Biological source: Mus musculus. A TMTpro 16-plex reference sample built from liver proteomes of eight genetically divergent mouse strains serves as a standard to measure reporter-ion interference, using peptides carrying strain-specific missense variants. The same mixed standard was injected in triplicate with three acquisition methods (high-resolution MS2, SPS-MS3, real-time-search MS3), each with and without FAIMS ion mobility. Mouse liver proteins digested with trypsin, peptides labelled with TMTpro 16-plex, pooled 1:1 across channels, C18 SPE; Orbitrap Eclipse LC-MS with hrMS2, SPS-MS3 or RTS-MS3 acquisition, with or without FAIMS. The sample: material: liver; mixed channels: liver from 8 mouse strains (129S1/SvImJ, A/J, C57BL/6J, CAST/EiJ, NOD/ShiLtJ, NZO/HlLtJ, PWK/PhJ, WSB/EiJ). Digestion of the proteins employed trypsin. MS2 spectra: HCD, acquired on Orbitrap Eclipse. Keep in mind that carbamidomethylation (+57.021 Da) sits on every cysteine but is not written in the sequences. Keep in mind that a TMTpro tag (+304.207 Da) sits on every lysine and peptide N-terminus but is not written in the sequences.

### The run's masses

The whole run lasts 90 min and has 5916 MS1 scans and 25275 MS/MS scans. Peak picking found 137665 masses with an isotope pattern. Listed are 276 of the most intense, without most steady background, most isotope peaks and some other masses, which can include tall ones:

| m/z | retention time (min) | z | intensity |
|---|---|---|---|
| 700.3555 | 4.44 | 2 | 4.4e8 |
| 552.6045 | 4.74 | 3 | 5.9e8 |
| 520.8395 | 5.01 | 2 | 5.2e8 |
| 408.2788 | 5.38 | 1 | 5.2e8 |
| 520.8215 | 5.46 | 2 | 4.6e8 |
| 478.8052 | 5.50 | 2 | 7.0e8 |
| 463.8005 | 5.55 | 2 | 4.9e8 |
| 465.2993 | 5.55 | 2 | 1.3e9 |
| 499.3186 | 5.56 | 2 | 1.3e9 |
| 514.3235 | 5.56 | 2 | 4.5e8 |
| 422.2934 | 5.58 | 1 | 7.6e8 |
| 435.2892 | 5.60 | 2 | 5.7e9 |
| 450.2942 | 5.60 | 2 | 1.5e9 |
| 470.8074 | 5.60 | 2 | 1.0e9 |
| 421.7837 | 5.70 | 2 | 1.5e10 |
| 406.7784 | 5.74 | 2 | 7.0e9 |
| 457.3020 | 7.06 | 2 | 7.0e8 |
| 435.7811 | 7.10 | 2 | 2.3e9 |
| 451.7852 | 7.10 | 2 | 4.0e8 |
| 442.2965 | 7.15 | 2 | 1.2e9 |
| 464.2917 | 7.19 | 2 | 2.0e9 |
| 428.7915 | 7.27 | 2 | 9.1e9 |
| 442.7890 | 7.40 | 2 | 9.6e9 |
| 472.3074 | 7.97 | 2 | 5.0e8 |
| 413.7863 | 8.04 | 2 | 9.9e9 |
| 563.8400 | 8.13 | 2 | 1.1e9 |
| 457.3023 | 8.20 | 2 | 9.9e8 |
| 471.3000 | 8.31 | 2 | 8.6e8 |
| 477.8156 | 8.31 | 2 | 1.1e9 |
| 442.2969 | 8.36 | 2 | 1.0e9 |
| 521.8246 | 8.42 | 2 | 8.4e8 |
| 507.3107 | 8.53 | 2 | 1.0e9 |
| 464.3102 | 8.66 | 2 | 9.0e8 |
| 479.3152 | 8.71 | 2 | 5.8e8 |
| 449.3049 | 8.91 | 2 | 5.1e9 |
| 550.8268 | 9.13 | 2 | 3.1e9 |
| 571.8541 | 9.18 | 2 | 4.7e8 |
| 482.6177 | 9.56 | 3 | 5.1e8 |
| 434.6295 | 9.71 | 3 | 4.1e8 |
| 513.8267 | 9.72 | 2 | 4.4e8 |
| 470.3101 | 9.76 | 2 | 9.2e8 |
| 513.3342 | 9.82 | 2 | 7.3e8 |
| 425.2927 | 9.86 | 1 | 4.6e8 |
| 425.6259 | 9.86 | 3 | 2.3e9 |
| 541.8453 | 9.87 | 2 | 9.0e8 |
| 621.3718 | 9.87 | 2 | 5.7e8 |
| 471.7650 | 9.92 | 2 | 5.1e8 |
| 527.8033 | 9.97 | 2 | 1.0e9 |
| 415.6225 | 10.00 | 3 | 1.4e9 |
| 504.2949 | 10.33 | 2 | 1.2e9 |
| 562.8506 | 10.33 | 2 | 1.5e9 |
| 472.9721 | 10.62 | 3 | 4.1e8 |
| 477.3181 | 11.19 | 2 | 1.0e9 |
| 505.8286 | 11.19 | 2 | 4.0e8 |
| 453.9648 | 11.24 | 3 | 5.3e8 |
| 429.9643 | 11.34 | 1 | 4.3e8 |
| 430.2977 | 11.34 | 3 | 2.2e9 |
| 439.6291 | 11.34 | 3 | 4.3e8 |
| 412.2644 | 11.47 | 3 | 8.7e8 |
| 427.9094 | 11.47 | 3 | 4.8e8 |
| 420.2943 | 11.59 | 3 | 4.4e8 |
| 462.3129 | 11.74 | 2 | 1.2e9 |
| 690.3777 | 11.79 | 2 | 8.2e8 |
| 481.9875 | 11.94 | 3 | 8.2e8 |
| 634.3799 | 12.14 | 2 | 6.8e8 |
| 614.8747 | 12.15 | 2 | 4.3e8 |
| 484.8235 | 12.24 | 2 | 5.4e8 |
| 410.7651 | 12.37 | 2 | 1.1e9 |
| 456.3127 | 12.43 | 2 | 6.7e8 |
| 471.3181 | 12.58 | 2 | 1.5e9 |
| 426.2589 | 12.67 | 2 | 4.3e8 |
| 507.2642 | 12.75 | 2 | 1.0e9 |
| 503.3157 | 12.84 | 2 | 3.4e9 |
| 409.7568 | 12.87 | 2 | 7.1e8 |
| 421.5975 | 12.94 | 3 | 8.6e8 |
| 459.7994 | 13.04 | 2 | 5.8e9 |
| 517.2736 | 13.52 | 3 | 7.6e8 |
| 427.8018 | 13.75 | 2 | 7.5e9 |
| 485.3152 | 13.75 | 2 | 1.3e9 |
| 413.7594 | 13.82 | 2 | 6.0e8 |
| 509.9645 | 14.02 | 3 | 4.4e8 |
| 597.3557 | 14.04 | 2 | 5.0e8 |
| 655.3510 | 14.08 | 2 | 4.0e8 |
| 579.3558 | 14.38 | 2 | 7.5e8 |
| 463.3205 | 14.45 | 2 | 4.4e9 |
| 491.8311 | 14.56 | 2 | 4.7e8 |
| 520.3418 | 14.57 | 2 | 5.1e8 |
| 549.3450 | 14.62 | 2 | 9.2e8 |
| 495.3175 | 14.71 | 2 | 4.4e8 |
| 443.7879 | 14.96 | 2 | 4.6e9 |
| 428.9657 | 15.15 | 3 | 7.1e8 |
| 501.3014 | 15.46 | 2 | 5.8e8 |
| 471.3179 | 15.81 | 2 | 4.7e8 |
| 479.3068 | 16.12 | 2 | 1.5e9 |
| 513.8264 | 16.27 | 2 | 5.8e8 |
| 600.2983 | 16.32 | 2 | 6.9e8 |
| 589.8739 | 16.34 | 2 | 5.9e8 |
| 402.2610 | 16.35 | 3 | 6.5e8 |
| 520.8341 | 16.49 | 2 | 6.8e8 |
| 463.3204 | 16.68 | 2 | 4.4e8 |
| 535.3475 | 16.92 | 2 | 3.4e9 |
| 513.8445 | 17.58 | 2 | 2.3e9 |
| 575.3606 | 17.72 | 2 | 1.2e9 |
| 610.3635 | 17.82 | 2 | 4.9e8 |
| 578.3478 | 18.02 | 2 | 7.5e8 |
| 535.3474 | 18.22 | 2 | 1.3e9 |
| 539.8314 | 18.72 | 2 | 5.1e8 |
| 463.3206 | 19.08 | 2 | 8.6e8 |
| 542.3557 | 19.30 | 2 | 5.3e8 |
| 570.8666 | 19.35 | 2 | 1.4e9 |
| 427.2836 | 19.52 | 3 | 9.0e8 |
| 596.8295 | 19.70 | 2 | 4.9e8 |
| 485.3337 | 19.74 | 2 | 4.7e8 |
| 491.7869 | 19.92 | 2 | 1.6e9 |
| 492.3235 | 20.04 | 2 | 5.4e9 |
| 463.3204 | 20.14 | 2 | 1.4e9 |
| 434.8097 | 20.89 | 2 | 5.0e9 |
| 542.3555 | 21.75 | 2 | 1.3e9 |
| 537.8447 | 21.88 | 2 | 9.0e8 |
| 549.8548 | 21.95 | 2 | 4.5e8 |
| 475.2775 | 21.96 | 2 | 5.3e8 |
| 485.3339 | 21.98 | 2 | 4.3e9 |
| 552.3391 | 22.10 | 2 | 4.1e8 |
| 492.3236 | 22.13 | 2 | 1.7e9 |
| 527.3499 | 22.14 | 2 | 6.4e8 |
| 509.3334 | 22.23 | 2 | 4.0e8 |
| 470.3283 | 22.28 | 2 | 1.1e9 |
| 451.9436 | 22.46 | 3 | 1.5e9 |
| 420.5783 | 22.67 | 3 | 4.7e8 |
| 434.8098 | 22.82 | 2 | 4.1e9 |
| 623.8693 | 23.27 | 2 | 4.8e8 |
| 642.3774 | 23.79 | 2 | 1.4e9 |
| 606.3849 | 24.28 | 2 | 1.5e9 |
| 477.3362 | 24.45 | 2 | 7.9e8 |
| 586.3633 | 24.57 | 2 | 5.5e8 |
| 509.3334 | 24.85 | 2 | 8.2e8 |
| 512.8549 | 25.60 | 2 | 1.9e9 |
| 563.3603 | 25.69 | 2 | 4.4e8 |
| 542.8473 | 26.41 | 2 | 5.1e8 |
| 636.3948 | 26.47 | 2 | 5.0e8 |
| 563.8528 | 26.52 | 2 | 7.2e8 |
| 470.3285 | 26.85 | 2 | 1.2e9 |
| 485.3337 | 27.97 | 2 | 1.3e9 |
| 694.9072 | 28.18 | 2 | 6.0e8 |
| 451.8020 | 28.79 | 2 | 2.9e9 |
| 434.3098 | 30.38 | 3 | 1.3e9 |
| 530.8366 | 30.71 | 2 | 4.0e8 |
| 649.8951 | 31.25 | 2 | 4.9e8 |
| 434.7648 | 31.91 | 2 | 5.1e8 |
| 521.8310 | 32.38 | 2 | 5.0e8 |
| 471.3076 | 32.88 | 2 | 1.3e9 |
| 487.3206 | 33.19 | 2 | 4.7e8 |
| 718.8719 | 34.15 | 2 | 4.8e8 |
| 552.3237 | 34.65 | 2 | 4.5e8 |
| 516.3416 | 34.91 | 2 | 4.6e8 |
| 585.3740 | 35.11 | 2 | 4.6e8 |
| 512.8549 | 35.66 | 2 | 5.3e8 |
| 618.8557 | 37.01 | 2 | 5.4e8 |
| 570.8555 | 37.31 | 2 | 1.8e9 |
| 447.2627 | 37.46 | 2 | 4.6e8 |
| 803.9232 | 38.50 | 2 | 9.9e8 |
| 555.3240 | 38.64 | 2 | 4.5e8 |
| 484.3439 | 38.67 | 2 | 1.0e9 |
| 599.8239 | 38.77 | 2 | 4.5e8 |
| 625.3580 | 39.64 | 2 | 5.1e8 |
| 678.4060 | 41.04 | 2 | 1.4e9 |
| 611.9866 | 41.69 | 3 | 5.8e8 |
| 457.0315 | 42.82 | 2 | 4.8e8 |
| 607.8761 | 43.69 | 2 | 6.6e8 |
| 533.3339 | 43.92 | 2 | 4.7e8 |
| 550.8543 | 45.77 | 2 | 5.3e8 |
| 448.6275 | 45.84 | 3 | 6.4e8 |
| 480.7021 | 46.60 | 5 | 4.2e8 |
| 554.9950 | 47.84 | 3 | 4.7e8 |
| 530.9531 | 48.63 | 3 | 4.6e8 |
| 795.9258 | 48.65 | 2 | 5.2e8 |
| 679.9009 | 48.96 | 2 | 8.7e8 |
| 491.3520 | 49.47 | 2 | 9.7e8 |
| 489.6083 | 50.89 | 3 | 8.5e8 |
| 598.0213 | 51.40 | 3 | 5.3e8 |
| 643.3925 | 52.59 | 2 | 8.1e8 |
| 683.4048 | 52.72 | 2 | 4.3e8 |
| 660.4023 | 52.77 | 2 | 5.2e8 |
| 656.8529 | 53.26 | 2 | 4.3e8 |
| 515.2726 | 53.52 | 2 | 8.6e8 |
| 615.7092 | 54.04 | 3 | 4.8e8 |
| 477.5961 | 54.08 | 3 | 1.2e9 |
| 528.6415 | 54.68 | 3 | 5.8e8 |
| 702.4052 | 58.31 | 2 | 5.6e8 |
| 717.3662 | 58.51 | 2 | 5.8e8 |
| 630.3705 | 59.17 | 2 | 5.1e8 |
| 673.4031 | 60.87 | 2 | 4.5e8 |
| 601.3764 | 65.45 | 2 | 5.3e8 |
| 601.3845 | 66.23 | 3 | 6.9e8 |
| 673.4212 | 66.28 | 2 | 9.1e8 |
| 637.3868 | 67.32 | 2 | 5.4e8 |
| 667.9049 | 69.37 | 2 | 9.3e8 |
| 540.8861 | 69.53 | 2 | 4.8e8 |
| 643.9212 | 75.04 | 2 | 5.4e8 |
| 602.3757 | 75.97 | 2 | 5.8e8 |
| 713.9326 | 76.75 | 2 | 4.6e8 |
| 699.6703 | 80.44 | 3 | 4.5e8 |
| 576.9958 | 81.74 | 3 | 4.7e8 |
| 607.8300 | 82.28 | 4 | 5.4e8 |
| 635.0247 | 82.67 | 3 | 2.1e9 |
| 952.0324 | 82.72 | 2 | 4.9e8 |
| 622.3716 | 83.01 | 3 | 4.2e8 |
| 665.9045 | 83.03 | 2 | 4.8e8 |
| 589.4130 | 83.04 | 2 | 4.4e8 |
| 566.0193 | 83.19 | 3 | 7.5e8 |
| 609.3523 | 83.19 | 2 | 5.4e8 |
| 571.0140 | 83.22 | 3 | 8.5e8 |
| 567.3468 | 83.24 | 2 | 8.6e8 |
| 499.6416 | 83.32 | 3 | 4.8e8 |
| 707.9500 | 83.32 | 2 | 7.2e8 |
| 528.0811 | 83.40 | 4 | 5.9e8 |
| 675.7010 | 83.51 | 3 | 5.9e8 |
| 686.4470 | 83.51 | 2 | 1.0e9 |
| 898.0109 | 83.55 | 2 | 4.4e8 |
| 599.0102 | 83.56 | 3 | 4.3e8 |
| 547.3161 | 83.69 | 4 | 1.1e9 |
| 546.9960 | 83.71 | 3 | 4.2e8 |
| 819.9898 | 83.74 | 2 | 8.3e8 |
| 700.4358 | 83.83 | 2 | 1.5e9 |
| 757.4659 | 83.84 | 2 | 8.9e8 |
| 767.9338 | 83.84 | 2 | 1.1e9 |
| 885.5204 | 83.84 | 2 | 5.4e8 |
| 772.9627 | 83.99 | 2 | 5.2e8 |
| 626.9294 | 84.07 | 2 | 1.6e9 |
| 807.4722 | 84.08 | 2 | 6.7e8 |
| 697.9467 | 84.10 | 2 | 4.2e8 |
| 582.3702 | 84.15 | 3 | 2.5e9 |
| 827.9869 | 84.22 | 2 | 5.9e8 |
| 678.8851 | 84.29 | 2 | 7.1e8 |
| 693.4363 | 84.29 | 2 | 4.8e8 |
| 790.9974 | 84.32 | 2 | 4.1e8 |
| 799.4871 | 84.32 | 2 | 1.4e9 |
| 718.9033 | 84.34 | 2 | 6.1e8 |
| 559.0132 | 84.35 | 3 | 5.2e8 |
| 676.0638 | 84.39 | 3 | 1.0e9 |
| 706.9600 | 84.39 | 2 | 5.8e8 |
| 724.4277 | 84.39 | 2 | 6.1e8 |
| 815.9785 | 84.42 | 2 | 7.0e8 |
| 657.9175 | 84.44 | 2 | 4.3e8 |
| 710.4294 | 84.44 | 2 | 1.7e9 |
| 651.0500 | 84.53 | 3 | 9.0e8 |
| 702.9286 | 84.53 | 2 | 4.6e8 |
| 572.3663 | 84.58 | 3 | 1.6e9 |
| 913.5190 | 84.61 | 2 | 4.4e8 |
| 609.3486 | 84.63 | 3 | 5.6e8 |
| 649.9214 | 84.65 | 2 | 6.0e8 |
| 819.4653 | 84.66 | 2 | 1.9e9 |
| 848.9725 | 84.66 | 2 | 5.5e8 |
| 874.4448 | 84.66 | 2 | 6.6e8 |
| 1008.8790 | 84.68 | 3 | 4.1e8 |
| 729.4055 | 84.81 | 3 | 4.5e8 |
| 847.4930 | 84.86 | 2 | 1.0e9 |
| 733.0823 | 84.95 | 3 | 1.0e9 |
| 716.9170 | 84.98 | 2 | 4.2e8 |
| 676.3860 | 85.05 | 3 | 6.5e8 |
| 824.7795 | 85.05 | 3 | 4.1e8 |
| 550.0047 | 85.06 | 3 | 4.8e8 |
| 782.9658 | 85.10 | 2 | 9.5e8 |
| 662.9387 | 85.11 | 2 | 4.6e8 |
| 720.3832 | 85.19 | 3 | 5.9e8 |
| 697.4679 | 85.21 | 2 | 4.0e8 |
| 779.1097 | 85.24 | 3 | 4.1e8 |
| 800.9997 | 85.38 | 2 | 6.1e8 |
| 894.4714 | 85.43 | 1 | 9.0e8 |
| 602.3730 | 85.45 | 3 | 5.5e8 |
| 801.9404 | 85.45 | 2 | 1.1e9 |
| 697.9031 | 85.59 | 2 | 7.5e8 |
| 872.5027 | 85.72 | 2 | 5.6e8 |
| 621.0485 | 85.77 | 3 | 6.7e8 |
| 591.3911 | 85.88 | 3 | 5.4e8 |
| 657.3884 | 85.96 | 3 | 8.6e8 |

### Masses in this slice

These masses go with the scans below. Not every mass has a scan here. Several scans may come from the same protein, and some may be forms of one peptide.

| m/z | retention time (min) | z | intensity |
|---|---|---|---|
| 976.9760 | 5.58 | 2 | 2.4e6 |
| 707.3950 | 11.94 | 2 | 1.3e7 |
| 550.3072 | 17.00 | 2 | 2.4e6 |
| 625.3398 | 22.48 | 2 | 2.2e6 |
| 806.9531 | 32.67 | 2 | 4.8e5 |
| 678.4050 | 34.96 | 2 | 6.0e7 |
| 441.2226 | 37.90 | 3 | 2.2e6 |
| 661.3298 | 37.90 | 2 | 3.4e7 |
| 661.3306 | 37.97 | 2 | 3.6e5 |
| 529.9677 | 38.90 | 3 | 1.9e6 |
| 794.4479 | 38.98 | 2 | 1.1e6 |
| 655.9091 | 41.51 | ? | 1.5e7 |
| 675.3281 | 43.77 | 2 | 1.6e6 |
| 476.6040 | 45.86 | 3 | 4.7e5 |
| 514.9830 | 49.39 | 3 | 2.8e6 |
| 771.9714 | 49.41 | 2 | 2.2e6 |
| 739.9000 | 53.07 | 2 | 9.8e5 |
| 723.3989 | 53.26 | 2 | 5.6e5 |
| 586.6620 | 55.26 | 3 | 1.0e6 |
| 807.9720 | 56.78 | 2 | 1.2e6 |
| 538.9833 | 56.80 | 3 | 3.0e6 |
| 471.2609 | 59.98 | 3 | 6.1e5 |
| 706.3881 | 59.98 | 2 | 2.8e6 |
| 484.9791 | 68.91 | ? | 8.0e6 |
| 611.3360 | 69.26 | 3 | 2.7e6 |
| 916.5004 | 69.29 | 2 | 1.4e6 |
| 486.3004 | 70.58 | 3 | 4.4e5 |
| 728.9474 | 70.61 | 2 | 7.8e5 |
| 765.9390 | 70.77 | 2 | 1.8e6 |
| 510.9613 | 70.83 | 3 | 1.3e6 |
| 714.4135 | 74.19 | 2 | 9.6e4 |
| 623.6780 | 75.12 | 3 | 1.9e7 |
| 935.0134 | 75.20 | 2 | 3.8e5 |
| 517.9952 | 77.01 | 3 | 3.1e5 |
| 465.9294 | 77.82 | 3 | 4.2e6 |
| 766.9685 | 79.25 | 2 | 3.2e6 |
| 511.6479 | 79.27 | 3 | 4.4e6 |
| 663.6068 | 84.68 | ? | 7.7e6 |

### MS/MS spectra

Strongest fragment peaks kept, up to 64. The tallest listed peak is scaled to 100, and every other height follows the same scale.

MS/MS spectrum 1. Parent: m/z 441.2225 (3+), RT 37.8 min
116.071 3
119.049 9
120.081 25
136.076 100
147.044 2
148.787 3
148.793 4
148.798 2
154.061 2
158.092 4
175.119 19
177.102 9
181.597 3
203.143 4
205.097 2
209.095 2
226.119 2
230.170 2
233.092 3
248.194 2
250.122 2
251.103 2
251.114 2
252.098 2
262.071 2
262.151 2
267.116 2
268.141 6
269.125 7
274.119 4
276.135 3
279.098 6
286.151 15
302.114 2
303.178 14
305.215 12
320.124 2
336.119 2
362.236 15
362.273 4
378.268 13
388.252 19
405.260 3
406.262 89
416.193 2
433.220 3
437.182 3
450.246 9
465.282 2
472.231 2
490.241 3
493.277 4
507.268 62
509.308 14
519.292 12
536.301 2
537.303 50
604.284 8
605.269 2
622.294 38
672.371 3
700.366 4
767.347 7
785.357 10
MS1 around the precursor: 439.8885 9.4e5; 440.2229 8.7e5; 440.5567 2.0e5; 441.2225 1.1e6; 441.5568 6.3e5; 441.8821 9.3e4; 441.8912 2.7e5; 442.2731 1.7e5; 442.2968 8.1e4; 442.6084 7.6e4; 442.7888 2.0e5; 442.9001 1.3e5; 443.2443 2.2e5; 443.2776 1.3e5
Ion assignments: Imm-Y 136.076; b1 406.262; y4 507.268; b2 537.303; y5 622.294; Imm-F 120.081; y1 175.119; y2-NH3 286.151; y2 303.178; a2 509.308; a1 378.268; tag ion 305.215; b2-H2O 519.292; y6 785.357; internal GF-CO 177.102; y3 450.246; y5-H2O 604.284; y6-H2O 767.347; internal YD 279.098; y1-NH3 158.092; b3 700.366; internal FQ 276.135; y4-NH3 490.241; a3 672.371; y3-NH3 433.220; y5-NH3 605.269; internal YD-CO 251.103; internal GF 205.097; internal DGF 320.124; internal YDG 336.119
Interpretation: TMYDGFQR
Certainty: firm
Protein: Long-chain-fatty-acid--CoA ligase 1 (Acsl1, P41216)

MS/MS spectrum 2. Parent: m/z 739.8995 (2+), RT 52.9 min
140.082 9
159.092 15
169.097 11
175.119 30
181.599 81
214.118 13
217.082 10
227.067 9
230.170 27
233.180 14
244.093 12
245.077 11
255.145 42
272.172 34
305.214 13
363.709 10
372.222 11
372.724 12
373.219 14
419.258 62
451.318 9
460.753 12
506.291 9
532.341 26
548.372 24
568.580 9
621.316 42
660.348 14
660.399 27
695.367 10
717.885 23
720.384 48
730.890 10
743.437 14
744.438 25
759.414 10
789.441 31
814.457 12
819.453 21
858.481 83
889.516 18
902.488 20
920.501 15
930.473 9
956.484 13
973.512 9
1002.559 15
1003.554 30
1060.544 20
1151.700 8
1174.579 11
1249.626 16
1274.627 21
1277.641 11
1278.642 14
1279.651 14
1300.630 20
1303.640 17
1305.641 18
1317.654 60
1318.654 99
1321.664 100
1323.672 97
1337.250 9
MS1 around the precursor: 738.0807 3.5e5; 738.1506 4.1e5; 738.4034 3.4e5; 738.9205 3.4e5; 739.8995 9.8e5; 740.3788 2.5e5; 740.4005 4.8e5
Ion assignments: y7 858.481; b1 419.258; b4 720.384; b3 621.316; y2-NH3 255.145; y2 272.172; y1 175.119; b5 819.453; b6-H2O 902.488; y9 1060.544; Imm-W 159.092; b6 920.501; y5 660.348; y3 373.219; tag ion 305.214; y8-NH3 956.484; precursor-H2O^2 730.890; y6 759.414; y8 973.512; b2 506.291
Interpretation: NSDVVTWTPR
Certainty: firm
Protein: Cytidine monophosphate-N-acetylneuraminic acid hydroxylase (Cmah, Q61419)

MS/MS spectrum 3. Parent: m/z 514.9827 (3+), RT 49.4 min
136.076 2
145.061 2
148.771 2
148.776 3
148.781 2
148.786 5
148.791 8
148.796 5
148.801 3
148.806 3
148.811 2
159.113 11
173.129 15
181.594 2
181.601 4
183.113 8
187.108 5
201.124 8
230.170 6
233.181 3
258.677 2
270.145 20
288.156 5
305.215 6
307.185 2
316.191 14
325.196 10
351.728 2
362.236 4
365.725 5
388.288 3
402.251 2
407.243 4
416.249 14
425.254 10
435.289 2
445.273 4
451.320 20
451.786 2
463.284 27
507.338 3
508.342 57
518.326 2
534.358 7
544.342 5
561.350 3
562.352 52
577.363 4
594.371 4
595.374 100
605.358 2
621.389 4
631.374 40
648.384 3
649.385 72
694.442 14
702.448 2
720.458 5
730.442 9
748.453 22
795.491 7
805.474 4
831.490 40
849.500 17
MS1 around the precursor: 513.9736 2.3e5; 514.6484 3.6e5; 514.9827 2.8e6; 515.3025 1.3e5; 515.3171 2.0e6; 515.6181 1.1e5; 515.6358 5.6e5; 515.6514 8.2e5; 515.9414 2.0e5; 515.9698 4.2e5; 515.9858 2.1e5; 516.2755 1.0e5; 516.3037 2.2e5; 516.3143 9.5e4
Ion assignments: y3 595.374; b4 649.385; y2 508.342; b3 562.352; b6-H2O 831.490; b4-H2O 631.374; b2 463.284; b5 748.453; internal TVS-H2O 270.145; y1 451.320; b6 849.500; internal TV-CO 173.129; y4 694.442; internal VS-CO 159.113; b5-H2O 730.442; internal TV 201.124; internal TV-H2O 183.113; a3 534.358; y5 795.491; tag ion 305.215; internal TVS 288.156; internal VS 187.108; b3-H2O 544.342; a5 720.458; b1 362.236; b2-H2O 445.273; y3-H2O 577.363; a4 621.389; a2 435.289; internal SG 145.061
Interpretation: GTVSVTVSGK
Certainty: firm
Protein: Plasminogen (Plg, P20918)

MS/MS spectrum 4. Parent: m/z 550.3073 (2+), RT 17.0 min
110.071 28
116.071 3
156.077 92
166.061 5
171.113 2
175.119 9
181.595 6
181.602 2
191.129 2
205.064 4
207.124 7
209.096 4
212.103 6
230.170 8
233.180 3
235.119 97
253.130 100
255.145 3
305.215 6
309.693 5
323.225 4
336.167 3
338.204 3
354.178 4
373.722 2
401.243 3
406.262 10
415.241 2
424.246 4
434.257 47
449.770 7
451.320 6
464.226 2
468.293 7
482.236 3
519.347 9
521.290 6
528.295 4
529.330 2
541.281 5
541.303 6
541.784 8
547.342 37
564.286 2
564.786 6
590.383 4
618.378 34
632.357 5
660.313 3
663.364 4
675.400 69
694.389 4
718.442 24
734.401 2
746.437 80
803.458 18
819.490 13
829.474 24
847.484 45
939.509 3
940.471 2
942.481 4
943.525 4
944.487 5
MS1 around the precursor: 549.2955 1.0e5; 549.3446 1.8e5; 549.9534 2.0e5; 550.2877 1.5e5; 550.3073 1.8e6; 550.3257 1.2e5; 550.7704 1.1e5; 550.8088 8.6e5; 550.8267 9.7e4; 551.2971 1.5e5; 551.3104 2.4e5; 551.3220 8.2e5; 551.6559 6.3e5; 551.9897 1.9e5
Ion assignments: y2 253.130; y2-H2O 235.119; y1 156.077; b5 746.437; b4 675.400; b1 434.257; b6 847.484; b2 547.342; b3 618.378; Imm-H 110.071; a5 718.442; b6-H2O 829.474; a6 819.490; a1 406.262; a2 519.347; tag ion 305.215; precursor-H2O^2 541.303; y3 354.178; a3 590.383; y5 482.236; y3-H2O 336.167; b2-H2O 529.330; y5-H2O 464.226
Interpretation: EIAGATPH
Certainty: firm
Protein: MICOS complex subunit Mic60 (Immt, Q8CAQ8)

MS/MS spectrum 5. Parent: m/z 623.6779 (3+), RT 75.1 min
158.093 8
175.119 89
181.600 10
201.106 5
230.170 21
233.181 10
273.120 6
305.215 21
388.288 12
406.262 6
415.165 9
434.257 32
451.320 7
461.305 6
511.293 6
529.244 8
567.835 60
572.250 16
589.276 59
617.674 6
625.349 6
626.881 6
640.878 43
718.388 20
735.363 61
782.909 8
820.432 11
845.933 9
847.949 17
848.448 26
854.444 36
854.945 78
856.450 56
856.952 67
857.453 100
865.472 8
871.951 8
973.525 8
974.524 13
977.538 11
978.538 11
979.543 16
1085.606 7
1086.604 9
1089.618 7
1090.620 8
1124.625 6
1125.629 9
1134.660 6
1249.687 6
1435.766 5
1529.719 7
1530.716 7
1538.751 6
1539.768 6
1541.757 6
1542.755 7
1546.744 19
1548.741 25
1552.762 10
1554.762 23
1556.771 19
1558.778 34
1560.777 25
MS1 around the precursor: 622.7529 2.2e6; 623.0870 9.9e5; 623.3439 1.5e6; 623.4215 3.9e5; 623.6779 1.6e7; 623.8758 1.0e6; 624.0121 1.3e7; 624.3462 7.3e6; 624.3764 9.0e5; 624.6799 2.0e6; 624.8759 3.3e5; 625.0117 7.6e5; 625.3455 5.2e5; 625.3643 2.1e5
Ion assignments: y1 175.119; b3 735.363; y7^2 567.835; y5 589.276; b5^2 640.878; b1 434.257; b4 848.448; tag ion 305.215; y9^2 718.388; b9^2 847.949; y5-NH3 572.250; internal PMAD 415.165; y1-NH3 158.093; y6^2 511.293; y8^2 625.349; y7 1134.660; a1 406.262; y8 1249.687; y2-NH3 273.120; precursor-H2O^3 617.674; y9 1435.766
Interpretation: EWDLKPMADR
Certainty: firm
Protein: Delta-1-pyrroline-5-carboxylate dehydrogenase, mitochondrial (Aldh4a1, Q8CHT0)

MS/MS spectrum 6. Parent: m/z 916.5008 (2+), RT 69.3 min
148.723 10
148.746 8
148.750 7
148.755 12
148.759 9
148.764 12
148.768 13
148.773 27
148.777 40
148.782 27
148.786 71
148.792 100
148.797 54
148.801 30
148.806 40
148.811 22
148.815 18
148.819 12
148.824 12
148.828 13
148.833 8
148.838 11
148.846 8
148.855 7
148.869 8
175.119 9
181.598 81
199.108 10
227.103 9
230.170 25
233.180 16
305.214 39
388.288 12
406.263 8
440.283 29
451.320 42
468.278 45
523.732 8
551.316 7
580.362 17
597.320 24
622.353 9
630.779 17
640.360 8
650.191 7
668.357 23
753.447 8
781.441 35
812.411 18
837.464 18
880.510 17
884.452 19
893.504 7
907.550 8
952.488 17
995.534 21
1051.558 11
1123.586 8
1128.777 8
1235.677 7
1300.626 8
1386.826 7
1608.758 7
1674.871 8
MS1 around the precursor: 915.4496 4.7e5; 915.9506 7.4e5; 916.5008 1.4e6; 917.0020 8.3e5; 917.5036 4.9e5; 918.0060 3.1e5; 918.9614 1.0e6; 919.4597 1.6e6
Ion assignments: b1 468.278; y1 451.320; tag ion 305.214; b4 781.441; a1 440.283; b2 597.320; b3 668.357; b6 995.534; y4 837.464; y2 580.362; y5 952.488; b5 880.510; y6 1051.558; a4 753.447; b7 1123.586; a3 640.360; y8 1235.677
Interpretation: YT[+27.9949]ALVDQEEK
Certainty: good
Protein: ATP synthase peripheral stalk subunit d, mitochondrial (Atp5pd, Q9DCX2)

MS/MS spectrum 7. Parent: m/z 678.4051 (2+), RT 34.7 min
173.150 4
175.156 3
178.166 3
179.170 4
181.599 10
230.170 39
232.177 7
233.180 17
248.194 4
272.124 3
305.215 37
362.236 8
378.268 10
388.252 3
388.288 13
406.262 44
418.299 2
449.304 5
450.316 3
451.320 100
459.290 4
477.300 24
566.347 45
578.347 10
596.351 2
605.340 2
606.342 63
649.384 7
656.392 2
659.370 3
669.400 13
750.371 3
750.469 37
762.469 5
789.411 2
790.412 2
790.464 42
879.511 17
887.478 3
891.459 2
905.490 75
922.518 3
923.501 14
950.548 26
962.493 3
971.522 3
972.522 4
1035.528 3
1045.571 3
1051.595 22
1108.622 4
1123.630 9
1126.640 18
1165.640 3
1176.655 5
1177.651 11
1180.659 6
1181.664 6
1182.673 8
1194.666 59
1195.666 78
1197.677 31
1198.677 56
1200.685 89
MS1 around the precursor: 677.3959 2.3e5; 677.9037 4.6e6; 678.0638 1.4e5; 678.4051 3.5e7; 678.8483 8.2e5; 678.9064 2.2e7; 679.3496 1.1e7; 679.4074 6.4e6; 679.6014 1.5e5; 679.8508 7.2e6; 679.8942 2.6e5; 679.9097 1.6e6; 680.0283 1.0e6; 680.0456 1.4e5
Ion assignments: y1 451.320; b6 905.490; b3 606.342; y2 566.347; b1 406.262; b5 790.464; y4 750.469; tag ion 305.215; y6 950.548; b2 477.300; y5 879.511; precursor-H2O^2 669.400; a1 378.268; a3 578.347; a2 449.304; a5 762.469; b2-H2O 459.290; b4-H2O 659.370; internal AEA 272.124; b6-H2O 887.478
Interpretation: TAEALDK
Certainty: fair
Protein: Long-chain-fatty-acid--CoA ligase 1 (Acsl1, P41216), if the peptide is right

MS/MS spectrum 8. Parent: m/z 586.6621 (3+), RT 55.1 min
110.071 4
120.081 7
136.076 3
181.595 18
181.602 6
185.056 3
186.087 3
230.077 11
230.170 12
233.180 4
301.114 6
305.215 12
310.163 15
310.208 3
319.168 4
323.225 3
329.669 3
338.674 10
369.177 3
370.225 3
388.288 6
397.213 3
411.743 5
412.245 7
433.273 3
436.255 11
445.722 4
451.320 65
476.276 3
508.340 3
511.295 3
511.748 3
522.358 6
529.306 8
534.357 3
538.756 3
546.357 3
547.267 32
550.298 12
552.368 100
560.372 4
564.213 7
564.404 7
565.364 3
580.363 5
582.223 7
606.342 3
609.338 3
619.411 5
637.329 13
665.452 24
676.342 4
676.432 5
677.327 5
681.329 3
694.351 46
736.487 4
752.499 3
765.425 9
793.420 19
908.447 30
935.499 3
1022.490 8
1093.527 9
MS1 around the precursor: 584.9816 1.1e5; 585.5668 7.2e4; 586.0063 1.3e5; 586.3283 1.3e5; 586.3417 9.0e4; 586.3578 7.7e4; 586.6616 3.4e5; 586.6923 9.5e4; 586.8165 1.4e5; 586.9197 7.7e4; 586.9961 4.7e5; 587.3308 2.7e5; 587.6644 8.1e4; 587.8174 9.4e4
Ion assignments: y2 552.368; y1 451.320; b4 694.351; b6 908.447; y3 665.452; b5 793.420; b3 637.329; tag ion 305.215; b2 550.298; b1 436.255; internal DN 230.077; b8 1093.527; a5 765.425; b7 1022.490; internal DNA 301.114; b4-NH3 677.327; b4-H2O 676.342; y4 736.487; internal NA 186.087; y2-H2O 534.357; a3 609.338
Interpretation: MNSGVDNAITK
Certainty: firm
Protein: Perilipin-2 (Plin2, P43883)

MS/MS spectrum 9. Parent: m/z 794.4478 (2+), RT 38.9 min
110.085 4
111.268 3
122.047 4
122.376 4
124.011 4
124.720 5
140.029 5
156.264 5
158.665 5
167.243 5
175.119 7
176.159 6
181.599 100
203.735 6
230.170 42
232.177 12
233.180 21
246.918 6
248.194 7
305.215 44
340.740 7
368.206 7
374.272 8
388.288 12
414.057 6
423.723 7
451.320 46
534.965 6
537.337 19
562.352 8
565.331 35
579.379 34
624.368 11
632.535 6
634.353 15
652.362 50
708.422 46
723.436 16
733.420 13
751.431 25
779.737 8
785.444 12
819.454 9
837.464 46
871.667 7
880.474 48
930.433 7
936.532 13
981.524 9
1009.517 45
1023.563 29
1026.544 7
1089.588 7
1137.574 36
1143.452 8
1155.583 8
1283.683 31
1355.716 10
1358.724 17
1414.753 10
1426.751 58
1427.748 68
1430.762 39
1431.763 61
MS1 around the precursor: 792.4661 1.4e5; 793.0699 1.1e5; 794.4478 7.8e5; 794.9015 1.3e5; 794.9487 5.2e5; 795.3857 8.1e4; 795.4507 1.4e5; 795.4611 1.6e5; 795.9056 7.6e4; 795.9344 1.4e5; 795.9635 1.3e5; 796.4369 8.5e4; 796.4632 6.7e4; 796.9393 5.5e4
Ion assignments: b3 652.362; b5 880.474; y4 837.464; y1 451.320; y3 708.422; b6 1009.517; tag ion 305.215; b7 1137.574; b2 565.331; y2 579.379; y6 1023.563; b4 751.431; a2 537.337; a4 723.436; b3-H2O 634.353; y5 936.532; b4-H2O 733.420; precursor-H2O^2 785.444; a3 624.368; y4-H2O 819.454; a6 981.524; a1 374.272; y2-NH3 562.352
Interpretation: PYSVEEQK
Certainty: firm
Protein: Sodium/potassium-transporting ATPase subunit beta-3 (Atp1b3, P97370)

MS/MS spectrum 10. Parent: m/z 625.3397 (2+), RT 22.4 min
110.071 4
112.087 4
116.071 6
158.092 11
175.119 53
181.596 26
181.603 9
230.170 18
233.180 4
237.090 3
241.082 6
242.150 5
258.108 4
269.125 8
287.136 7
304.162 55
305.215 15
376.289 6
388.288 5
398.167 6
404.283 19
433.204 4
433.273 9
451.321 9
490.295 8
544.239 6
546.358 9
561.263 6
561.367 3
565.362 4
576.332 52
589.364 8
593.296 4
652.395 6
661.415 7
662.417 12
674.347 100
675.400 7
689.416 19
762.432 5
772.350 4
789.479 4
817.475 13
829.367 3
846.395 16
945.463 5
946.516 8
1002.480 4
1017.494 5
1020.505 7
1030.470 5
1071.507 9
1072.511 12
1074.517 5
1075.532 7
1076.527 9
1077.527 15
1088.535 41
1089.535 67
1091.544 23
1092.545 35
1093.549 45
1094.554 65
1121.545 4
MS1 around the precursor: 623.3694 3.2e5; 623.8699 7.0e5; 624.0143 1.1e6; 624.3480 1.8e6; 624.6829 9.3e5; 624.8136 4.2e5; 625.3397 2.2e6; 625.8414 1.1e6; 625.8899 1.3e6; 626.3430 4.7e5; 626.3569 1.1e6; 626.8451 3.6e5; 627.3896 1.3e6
Ion assignments: y5 674.347; y2 304.162; y1 175.119; b3 576.332; b1 404.283; b4 689.416; y7 846.395; tag ion 305.215; b5 817.475; y1-NH3 158.092; b6 946.516; a4 661.415; y2-NH3 287.136; y4 561.263; y4-NH3 544.239; a1 376.289; internal LQ 242.150; a5 789.479; internal QE 258.108; y6-NH3 772.350; Imm-R-NH3 112.087; y3 433.204; y7-NH3 829.367
Interpretation: VGDLQEER
Certainty: firm
Protein: Malonate--CoA ligase ACSF3, mitochondrial (Acsf3, Q3URE1)

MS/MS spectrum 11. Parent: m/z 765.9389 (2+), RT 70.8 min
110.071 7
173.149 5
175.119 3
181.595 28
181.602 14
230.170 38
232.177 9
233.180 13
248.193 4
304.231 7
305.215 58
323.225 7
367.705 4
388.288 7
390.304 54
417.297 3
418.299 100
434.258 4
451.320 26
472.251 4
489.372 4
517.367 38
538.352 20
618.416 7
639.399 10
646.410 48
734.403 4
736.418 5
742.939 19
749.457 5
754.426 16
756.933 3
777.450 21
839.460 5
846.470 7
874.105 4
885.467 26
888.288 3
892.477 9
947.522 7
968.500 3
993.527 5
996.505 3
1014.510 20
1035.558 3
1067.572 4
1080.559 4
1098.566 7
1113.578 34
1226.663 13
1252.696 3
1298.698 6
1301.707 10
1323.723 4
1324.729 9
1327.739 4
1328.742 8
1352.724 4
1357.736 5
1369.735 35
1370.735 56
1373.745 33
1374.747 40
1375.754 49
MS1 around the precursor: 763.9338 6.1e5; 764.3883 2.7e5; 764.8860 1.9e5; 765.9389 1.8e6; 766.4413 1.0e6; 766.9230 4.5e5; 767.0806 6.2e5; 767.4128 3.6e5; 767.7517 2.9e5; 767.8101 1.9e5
Ion assignments: b1 418.299; tag ion 305.215; a1 390.304; b3 646.410; b2 517.367; y7 1113.578; y1 451.320; y5 885.467; b4 777.450; y6 1014.510; y2 538.352; y4 754.426; y3 639.399; b5 892.477; a3 618.416; a4 749.457; b6 993.527; y4-H2O 736.418; b7 1080.559; a2 489.372; y6-H2O 996.505; precursor-H2O^2 756.933
Interpretation: IVEMS[+27.9949]TSK
Certainty: good
Protein: Eukaryotic translation initiation factor 5A-1 (Eif5a, P63242) (or a close relative)

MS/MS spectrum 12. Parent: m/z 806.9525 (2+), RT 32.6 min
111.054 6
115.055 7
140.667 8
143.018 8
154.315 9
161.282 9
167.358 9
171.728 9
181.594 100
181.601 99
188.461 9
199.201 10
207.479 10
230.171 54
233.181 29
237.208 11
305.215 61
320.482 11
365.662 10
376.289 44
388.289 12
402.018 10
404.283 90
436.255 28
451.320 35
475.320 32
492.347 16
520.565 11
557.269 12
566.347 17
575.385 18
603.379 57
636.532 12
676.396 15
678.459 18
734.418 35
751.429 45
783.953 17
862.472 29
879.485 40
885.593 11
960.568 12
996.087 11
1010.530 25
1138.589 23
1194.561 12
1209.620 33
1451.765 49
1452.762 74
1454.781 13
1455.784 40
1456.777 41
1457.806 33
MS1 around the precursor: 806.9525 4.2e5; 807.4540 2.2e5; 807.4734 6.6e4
Ion assignments: b1 404.283; tag ion 305.215; b3 603.379; y4 751.429; a1 376.289; y5 879.485; b4 734.418; y1 451.320; y8 1209.620; b2 475.320; b5 862.472; y6 1010.530; y7 1138.589; a3 575.385; y2 566.347; y3-H2O 676.396
Interpretation: VAQMQGQS[+27.9949]K
Certainty: good
Protein: Cytochrome P450 7B1 (Cyp7b1, Q60991)

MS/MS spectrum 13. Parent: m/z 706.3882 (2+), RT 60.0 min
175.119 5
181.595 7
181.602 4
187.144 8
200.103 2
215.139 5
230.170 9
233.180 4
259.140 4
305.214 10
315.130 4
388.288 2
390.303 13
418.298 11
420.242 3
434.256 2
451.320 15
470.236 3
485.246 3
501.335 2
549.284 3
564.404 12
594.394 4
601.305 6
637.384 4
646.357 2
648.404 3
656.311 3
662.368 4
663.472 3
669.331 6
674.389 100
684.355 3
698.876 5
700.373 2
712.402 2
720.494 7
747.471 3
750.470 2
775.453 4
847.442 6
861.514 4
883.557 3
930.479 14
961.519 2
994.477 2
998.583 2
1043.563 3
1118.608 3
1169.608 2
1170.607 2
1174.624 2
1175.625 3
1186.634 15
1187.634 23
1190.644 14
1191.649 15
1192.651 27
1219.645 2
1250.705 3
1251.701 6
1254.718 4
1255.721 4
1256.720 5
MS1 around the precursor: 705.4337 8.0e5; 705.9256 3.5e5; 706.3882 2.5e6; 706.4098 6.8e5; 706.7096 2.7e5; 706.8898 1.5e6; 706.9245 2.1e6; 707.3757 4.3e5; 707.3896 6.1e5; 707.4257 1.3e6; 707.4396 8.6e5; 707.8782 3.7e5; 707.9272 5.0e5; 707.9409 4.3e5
Ion assignments: precursor-CH4SO^2 674.389; y9-CH4SO 930.479; a1 390.303; b1 418.298; tag ion 305.214; y6 601.305; y8 847.442; y1 175.119; y2-NH3 259.140; b6-CH4SO 861.514; b8-H2O 1118.608; b4-CH4SO 747.471; b3-CH4SO 648.404; y4-NH3 470.236; b2-CH4SO 501.335; y7 700.373; b9-H2O 1219.645; y9 994.477; b3 712.402
Interpretation: IM[+15.9949]FVGGPNTR
Certainty: good
Protein: 3-hydroxyanthranilate 3,4-dioxygenase (Haao, Q78JT3)

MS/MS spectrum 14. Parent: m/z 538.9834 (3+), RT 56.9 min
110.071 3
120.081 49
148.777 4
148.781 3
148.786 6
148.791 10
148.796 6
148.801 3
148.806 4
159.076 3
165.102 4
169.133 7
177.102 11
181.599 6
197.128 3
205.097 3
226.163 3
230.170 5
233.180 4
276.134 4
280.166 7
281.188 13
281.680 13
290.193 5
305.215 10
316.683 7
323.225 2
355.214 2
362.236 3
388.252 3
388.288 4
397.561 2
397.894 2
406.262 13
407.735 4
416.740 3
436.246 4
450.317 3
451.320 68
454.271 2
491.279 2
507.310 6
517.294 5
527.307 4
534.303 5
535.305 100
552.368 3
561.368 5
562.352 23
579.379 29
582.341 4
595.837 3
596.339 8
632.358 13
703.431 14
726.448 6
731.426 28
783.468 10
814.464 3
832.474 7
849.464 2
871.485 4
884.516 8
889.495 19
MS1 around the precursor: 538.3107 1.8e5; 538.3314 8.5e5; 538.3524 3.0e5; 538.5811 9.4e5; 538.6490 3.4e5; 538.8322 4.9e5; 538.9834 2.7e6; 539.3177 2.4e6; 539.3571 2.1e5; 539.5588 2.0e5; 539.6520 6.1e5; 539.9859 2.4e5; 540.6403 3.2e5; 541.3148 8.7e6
Ion assignments: b2 535.305; y1 451.320; Imm-F 120.081; y2 579.379; b4 731.426; y2-NH3 562.352; b6 889.495; a4 703.431; b1 406.262; b3 632.358; y2-NH3^2 281.680; internal GF-CO 177.102; y4 783.468; tag ion 305.215; y5 884.516; y8-H2O^2 596.339; internal PV-CO 169.133; b5 832.474; y3 726.448; a2 507.310; y2-H2O 561.368; b2-H2O 517.294; y2^2 290.193; b6-H2O 871.485; internal FQ 276.134; internal TG 159.076; b5-H2O 814.464; y1^2 226.163; internal PV 197.128; internal GF 205.097; y3-NH3^2 355.214
Interpretation: TEPVTGFQK
Certainty: firm
Protein: Lipoamide acyltransferase component of branched-chain alpha-keto acid dehydrogenase complex, mitochondrial (Dbt, P53395)

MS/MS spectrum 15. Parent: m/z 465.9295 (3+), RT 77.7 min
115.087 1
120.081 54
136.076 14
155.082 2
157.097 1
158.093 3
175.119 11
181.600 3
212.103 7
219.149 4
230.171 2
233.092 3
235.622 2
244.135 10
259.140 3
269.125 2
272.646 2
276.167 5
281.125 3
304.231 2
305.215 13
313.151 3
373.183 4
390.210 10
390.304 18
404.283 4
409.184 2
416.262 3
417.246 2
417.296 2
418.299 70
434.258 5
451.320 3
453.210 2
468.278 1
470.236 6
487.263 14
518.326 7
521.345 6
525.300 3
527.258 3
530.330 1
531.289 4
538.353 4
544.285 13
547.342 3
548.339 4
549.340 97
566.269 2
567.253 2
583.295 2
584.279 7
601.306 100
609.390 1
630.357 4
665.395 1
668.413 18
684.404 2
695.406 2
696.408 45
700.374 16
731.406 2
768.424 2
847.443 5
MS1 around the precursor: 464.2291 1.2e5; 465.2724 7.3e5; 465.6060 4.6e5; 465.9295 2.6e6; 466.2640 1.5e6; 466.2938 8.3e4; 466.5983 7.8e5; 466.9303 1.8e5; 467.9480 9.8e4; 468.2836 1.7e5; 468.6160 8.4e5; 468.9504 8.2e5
Against scan 13, the neutral mass is about 16.00 Da lighter. The peaks in common include that scan's b1, y1, y6, y7 and y8. Moved by the same mass: that scan's b3 to 696.408.
Ion assignments: y6 601.306; b2 549.340; b1 418.299; Imm-F 120.081; b3 696.408; a1 390.304; a3 668.413; y7 700.374; y4 487.263; y5 544.285; tag ion 305.215; y1 175.119; y3 390.210; y4^2 244.135; internal PN 212.103; y6-NH3 584.279; a2 521.345; y4-NH3 470.236; y8 847.443; y2 276.167; y3-NH3 373.183; y5-NH3 527.258; y1-NH3 158.093; internal PNT 313.151; y2-NH3 259.140; y4-NH3^2 235.622; y5^2 272.646; internal GPN 269.125; internal GP 155.082; y6-H2O 583.295; internal VG 157.097
Interpretation: IMFVGGPNTR
Certainty: firm
Protein: 3-hydroxyanthranilate 3,4-dioxygenase (Haao, Q78JT3)

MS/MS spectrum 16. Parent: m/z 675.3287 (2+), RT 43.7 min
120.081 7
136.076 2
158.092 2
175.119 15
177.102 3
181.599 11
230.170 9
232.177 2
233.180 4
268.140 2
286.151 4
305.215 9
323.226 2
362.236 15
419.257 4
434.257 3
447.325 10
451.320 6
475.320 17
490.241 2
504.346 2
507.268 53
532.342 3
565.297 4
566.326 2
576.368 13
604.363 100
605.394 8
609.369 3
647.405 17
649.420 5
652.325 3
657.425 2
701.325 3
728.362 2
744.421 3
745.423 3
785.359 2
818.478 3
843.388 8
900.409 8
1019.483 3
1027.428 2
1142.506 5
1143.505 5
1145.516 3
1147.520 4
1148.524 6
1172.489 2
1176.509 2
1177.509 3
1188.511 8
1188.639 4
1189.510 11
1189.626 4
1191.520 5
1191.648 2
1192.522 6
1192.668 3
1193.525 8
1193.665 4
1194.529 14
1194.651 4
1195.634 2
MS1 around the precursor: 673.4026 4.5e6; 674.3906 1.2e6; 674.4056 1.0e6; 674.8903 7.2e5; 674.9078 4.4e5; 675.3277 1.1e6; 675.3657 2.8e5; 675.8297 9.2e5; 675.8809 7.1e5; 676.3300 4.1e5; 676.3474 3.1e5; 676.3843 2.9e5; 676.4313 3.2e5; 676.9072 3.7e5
Compared with scan 1, the neutral mass is about 28.00 Da heavier. The peaks in common include that scan's y1, y4 and y6. Shifted by that mass: that scan's b1 to 434.257, b2 to 565.297, b3 to 728.362.
Ion assignments: y4 507.268; y1 175.119; tag ion 305.215; b5 900.409; b4 843.388; Imm-F 120.081; y2-NH3 286.151; b2 565.297; b1 434.257; b3 728.362; y1-NH3 158.092; y4-NH3 490.241; y6 785.359; Imm-Y 136.076
Interpretation: T[+27.9949]MYDGFQR
Certainty: good
Protein: Long-chain-fatty-acid--CoA ligase 1 (Acsl1, P41216)

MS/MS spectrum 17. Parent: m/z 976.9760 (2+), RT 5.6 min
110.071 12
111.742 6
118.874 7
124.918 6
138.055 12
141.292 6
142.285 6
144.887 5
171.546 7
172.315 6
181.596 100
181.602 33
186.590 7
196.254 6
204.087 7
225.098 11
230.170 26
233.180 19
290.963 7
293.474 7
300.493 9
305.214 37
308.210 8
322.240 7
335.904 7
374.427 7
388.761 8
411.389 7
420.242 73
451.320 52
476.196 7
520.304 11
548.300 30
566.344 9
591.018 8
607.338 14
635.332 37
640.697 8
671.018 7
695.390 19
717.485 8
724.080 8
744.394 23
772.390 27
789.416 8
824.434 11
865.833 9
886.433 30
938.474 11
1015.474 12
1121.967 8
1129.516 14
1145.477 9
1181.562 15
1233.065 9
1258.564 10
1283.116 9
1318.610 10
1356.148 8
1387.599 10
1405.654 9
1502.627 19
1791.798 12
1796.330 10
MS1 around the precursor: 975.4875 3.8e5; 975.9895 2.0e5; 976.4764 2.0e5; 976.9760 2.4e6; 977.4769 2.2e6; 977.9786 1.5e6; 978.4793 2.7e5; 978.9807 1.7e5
Ion assignments: b1 420.242; y1 451.320; tag ion 305.214; b3 635.332; b2 548.300; b5 886.433; b4 772.390; a4 744.394; y3 695.390; b10 1502.627; y7 1181.562; b7 1129.516; a3 607.338; Imm-H 110.071; b6 1015.474; y5 938.474; y4 824.434; a2 520.304; internal SH 225.098; b9 1387.599; b8 1258.564; y8 1318.610; y2 566.344; y9 1405.654
Interpretation: DQSHNENEEDK
Certainty: firm
Protein: Bifunctional coenzyme A synthase (Coasy, Q9DBL7)

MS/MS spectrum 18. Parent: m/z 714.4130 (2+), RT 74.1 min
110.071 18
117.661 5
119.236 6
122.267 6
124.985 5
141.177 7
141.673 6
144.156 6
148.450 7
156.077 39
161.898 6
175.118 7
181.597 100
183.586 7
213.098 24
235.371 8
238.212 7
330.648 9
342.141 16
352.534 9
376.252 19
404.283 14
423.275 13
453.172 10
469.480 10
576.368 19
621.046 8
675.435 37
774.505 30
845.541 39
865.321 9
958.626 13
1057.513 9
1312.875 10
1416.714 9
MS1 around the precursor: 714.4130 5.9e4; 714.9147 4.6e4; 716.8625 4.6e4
Ion assignments: b6 845.541; y1 156.077; b4 675.435; b5 774.505; y2 213.098; b3 576.368; Imm-H 110.071; y3 342.141; b1 404.283; b7 958.626; y4-NH3 453.172
Interpretation: VTAVVALQEGH
Certainty: firm
Protein: Malonate--CoA ligase ACSF3, mitochondrial (Acsf3, Q3URE1)

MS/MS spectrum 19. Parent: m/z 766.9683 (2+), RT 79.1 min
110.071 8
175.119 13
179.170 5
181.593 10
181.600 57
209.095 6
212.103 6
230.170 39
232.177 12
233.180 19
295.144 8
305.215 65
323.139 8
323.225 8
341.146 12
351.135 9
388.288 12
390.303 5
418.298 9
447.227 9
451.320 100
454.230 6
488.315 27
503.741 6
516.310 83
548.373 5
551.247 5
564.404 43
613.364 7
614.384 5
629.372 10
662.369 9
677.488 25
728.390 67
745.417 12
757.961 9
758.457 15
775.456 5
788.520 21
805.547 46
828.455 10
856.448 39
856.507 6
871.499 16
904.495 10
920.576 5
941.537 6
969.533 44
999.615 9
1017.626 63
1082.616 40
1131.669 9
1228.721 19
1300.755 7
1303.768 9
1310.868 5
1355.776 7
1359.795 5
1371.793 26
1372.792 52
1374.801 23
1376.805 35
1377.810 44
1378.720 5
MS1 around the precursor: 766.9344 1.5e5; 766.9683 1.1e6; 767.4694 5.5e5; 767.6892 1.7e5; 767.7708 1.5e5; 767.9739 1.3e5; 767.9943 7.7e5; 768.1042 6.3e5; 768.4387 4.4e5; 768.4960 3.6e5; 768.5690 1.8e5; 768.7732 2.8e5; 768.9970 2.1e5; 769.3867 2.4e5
Ion assignments: y1 451.320; b2 516.310; b4 728.390; tag ion 305.215; y6 1017.626; y4 805.547; b6 969.533; y2 564.404; b7 1082.616; b5 856.448; a2 488.315; y3 677.488; y4-NH3 788.520; precursor-NH3^2 758.457; internal PDQ 341.146; a5 828.455; y7 1131.669; precursor-H2O^2 757.961; y6-H2O 999.615; b3 613.364; internal NP 212.103; a6 941.537; internal PDQL 454.230; y5 920.576
Interpretation: PNPDQLLK
Certainty: firm
Protein: 3-hydroxyanthranilate 3,4-dioxygenase (Haao, Q78JT3)

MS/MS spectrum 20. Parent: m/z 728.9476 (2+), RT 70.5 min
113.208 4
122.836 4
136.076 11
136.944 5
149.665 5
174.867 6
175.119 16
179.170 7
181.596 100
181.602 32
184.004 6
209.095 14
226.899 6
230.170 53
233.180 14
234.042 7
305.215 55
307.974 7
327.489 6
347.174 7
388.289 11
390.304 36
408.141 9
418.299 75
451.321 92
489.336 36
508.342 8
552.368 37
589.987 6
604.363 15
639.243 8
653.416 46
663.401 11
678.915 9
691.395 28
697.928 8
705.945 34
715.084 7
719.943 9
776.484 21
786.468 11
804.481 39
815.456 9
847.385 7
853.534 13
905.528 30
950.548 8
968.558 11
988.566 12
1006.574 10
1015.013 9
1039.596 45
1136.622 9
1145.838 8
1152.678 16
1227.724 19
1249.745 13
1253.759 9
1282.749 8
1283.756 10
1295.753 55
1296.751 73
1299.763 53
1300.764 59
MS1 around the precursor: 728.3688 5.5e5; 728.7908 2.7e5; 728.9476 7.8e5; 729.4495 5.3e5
Ion assignments: y1 451.321; b1 418.299; tag ion 305.215; y3 653.416; y7 1039.596; b5 804.481; y2 552.368; a1 390.304; b2 489.336; b6 905.528; b4 691.395; a5 776.484; b3 604.363; y5 853.534; b7-H2O 988.566; a4 663.401; b5-H2O 786.468; y6 968.558; b7 1006.574; precursor-H2O^2 719.943; y6-H2O 950.548
Interpretation: LAS[+27.9949]SLTTK
Certainty: good
Protein: Cytochrome b-c1 complex subunit 2, mitochondrial (Uqcrc2, Q9DB77)

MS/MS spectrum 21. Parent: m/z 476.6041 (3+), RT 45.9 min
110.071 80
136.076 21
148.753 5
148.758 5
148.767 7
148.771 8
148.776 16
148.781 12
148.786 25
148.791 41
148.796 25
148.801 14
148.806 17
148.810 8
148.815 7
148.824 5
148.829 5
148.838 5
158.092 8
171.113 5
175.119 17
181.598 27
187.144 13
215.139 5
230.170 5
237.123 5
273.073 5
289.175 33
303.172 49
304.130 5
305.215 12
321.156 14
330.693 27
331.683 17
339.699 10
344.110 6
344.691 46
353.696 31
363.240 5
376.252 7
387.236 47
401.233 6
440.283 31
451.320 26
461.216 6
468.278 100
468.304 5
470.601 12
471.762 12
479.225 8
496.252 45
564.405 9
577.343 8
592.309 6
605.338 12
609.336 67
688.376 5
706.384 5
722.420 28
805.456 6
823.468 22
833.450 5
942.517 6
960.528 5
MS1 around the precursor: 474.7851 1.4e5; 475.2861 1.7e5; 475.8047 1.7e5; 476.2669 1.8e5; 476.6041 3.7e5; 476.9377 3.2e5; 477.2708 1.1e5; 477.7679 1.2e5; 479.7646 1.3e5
Ion assignments: b1 468.278; Imm-H 110.071; y5 609.336; b2^2 303.172; b3-H2O^2 344.691; y4 496.252; b3^2 353.696; a1 440.283; y6 722.420; y7 823.468; Imm-Y 136.076; y1 175.119; y2-NH3 321.156; internal TL-CO 187.144; precursor-H2O^3 470.601; b2 605.338; tag ion 305.215; y8-H2O^2 471.762; y4-NH3 479.225; a2 577.343; y1-NH3 158.092; y7-H2O 805.456; b4-H2O^2 401.233; y8-H2O 942.517; y5-NH3 592.309; internal TL 215.139; internal LG 171.113; y8 960.528; b3 706.384; b3-H2O 688.376
Interpretation: YHTLLGTYR
Certainty: firm
Protein: Stabilin-2 (Stab2, Q8R4U0)

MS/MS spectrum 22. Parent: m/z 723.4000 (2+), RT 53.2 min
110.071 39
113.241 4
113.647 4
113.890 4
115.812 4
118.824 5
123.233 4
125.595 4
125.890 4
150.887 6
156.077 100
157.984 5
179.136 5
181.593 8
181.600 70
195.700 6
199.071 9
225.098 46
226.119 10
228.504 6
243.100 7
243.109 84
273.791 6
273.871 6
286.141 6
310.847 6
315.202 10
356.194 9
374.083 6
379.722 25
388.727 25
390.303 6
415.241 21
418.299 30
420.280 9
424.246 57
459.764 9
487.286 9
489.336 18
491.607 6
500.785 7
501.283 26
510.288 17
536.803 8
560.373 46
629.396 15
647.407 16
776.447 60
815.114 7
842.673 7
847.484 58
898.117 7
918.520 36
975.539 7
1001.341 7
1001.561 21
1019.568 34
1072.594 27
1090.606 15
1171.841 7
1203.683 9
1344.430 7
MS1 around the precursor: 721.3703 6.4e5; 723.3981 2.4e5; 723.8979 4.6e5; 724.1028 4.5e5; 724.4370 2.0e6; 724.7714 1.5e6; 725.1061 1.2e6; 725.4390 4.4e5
Ion assignments: y1 156.077; y2 243.109; b5 776.447; b6 847.484; b3 560.373; y2-H2O 225.098; Imm-H 110.071; b7 918.520; b8 1019.568; b1 418.299; b9-H2O 1072.594; b8-H2O 1001.561; b2 489.336; b4 647.407; b4-H2O 629.396; b9 1090.606; y3 356.194; b10 1203.683; a1 390.303
Interpretation: LAASEAATAISH
Certainty: firm
Protein: Short-chain specific acyl-CoA dehydrogenase, mitochondrial (Acads, Q07417)

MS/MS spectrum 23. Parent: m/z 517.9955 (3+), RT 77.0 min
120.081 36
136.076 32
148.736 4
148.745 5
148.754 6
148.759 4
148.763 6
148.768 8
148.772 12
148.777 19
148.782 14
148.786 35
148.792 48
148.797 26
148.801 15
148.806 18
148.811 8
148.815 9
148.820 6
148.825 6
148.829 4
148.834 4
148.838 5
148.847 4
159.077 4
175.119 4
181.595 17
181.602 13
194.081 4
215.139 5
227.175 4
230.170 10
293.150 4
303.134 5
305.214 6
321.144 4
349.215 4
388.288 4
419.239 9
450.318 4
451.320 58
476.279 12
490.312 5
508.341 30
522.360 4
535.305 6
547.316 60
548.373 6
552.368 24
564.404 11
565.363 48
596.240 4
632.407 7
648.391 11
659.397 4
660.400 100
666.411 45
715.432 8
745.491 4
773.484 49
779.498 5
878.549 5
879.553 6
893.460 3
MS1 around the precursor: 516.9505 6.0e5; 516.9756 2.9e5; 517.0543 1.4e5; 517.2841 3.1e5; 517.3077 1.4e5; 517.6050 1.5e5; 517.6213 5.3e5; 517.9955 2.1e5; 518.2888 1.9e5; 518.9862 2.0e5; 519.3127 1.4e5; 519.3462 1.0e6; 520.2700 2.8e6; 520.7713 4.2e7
Ion assignments: b4 660.400; b3 547.316; y1 451.320; b5 773.484; y3 565.363; y4 666.411; y2 508.341; b2 476.279; y4-H2O 648.391; a4 632.407; tag ion 305.214; y5 779.498; internal IT 215.139; a5 745.491; internal TG 159.077; internal LL 227.175
Interpretation: NGALLITGGK
Certainty: firm
Protein: Peroxisomal ATPase PEX1 (Pex1, Q5BL07)

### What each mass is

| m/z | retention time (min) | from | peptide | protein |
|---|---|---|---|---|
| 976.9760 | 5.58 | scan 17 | DQSHNENEEDK | Coasy |
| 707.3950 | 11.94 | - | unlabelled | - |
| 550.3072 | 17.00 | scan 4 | EIAGATPH | Immt |
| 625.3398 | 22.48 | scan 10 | VGDLQEER | Acsf3 |
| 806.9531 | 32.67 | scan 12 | VAQMQGQS[+27.9949]K | Cyp7b1 |
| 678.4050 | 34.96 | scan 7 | TAEALDK (uncertain) | Acsl1, if the peptide is right |
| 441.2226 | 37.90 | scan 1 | TMYDGFQR | Acsl1 |
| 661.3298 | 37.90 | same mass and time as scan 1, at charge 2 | TMYDGFQR | Acsl1 |
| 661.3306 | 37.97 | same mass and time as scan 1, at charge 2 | TMYDGFQR | Acsl1 |
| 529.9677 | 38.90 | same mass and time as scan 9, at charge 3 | PYSVEEQK | Atp1b3 |
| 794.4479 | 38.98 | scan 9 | PYSVEEQK | Atp1b3 |
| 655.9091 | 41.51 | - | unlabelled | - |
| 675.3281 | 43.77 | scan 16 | T[+27.9949]MYDGFQR | Acsl1 |
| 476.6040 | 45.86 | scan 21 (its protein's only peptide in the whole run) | YHTLLGTYR | Stab2 (rests on one peptide) |
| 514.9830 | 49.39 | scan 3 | GTVSVTVSGK | Plg |
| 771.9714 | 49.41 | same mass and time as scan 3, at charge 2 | GTVSVTVSGK | Plg |
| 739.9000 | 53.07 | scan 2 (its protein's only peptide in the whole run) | NSDVVTWTPR | Cmah (rests on one peptide) |
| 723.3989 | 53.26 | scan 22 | LAASEAATAISH | Acads |
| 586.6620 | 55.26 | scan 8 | MNSGVDNAITK | Plin2 |
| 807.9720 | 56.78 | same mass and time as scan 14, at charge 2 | TEPVTGFQK | Dbt |
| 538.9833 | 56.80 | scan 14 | TEPVTGFQK | Dbt |
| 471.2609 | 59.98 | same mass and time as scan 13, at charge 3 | IM[+15.9949]FVGGPNTR | Haao |
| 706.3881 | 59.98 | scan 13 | IM[+15.9949]FVGGPNTR | Haao |
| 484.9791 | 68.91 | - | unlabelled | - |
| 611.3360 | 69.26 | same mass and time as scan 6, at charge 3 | YT[+27.9949]ALVDQEEK | Atp5pd |
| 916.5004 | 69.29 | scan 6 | YT[+27.9949]ALVDQEEK | Atp5pd |
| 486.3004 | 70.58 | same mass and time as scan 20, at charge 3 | LAS[+27.9949]SLTTK | Uqcrc2 |
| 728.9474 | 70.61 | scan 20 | LAS[+27.9949]SLTTK | Uqcrc2 |
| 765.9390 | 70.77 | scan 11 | IVEMS[+27.9949]TSK | Eif5a (or a close relative) |
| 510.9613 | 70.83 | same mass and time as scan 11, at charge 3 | IVEMS[+27.9949]TSK | Eif5a (or a close relative) |
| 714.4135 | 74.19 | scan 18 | VTAVVALQEGH | Acsf3 |
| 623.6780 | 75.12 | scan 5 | EWDLKPMADR | Aldh4a1 |
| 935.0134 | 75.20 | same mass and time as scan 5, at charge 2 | EWDLKPMADR | Aldh4a1 |
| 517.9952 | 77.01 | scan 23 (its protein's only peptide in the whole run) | NGALLITGGK | Pex1 (rests on one peptide) |
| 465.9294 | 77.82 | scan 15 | IMFVGGPNTR | Haao |
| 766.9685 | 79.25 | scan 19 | PNPDQLLK | Haao |
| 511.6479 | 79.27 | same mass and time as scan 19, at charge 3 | PNPDQLLK | Haao |
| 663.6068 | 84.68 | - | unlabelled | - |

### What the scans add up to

- Scans 10 and 18: 2 peptides of Malonate--CoA ligase ACSF3, mitochondrial (Acsf3, Q3URE1). These scans cover residues 90-97 and 514-524 of its 583 residues.
- Scans 13, 15 and 19: 2 peptides of 3-hydroxyanthranilate 3,4-dioxygenase (Haao, Q78JT3). These scans cover residues 34-43 and 159-166 of its 286 residues.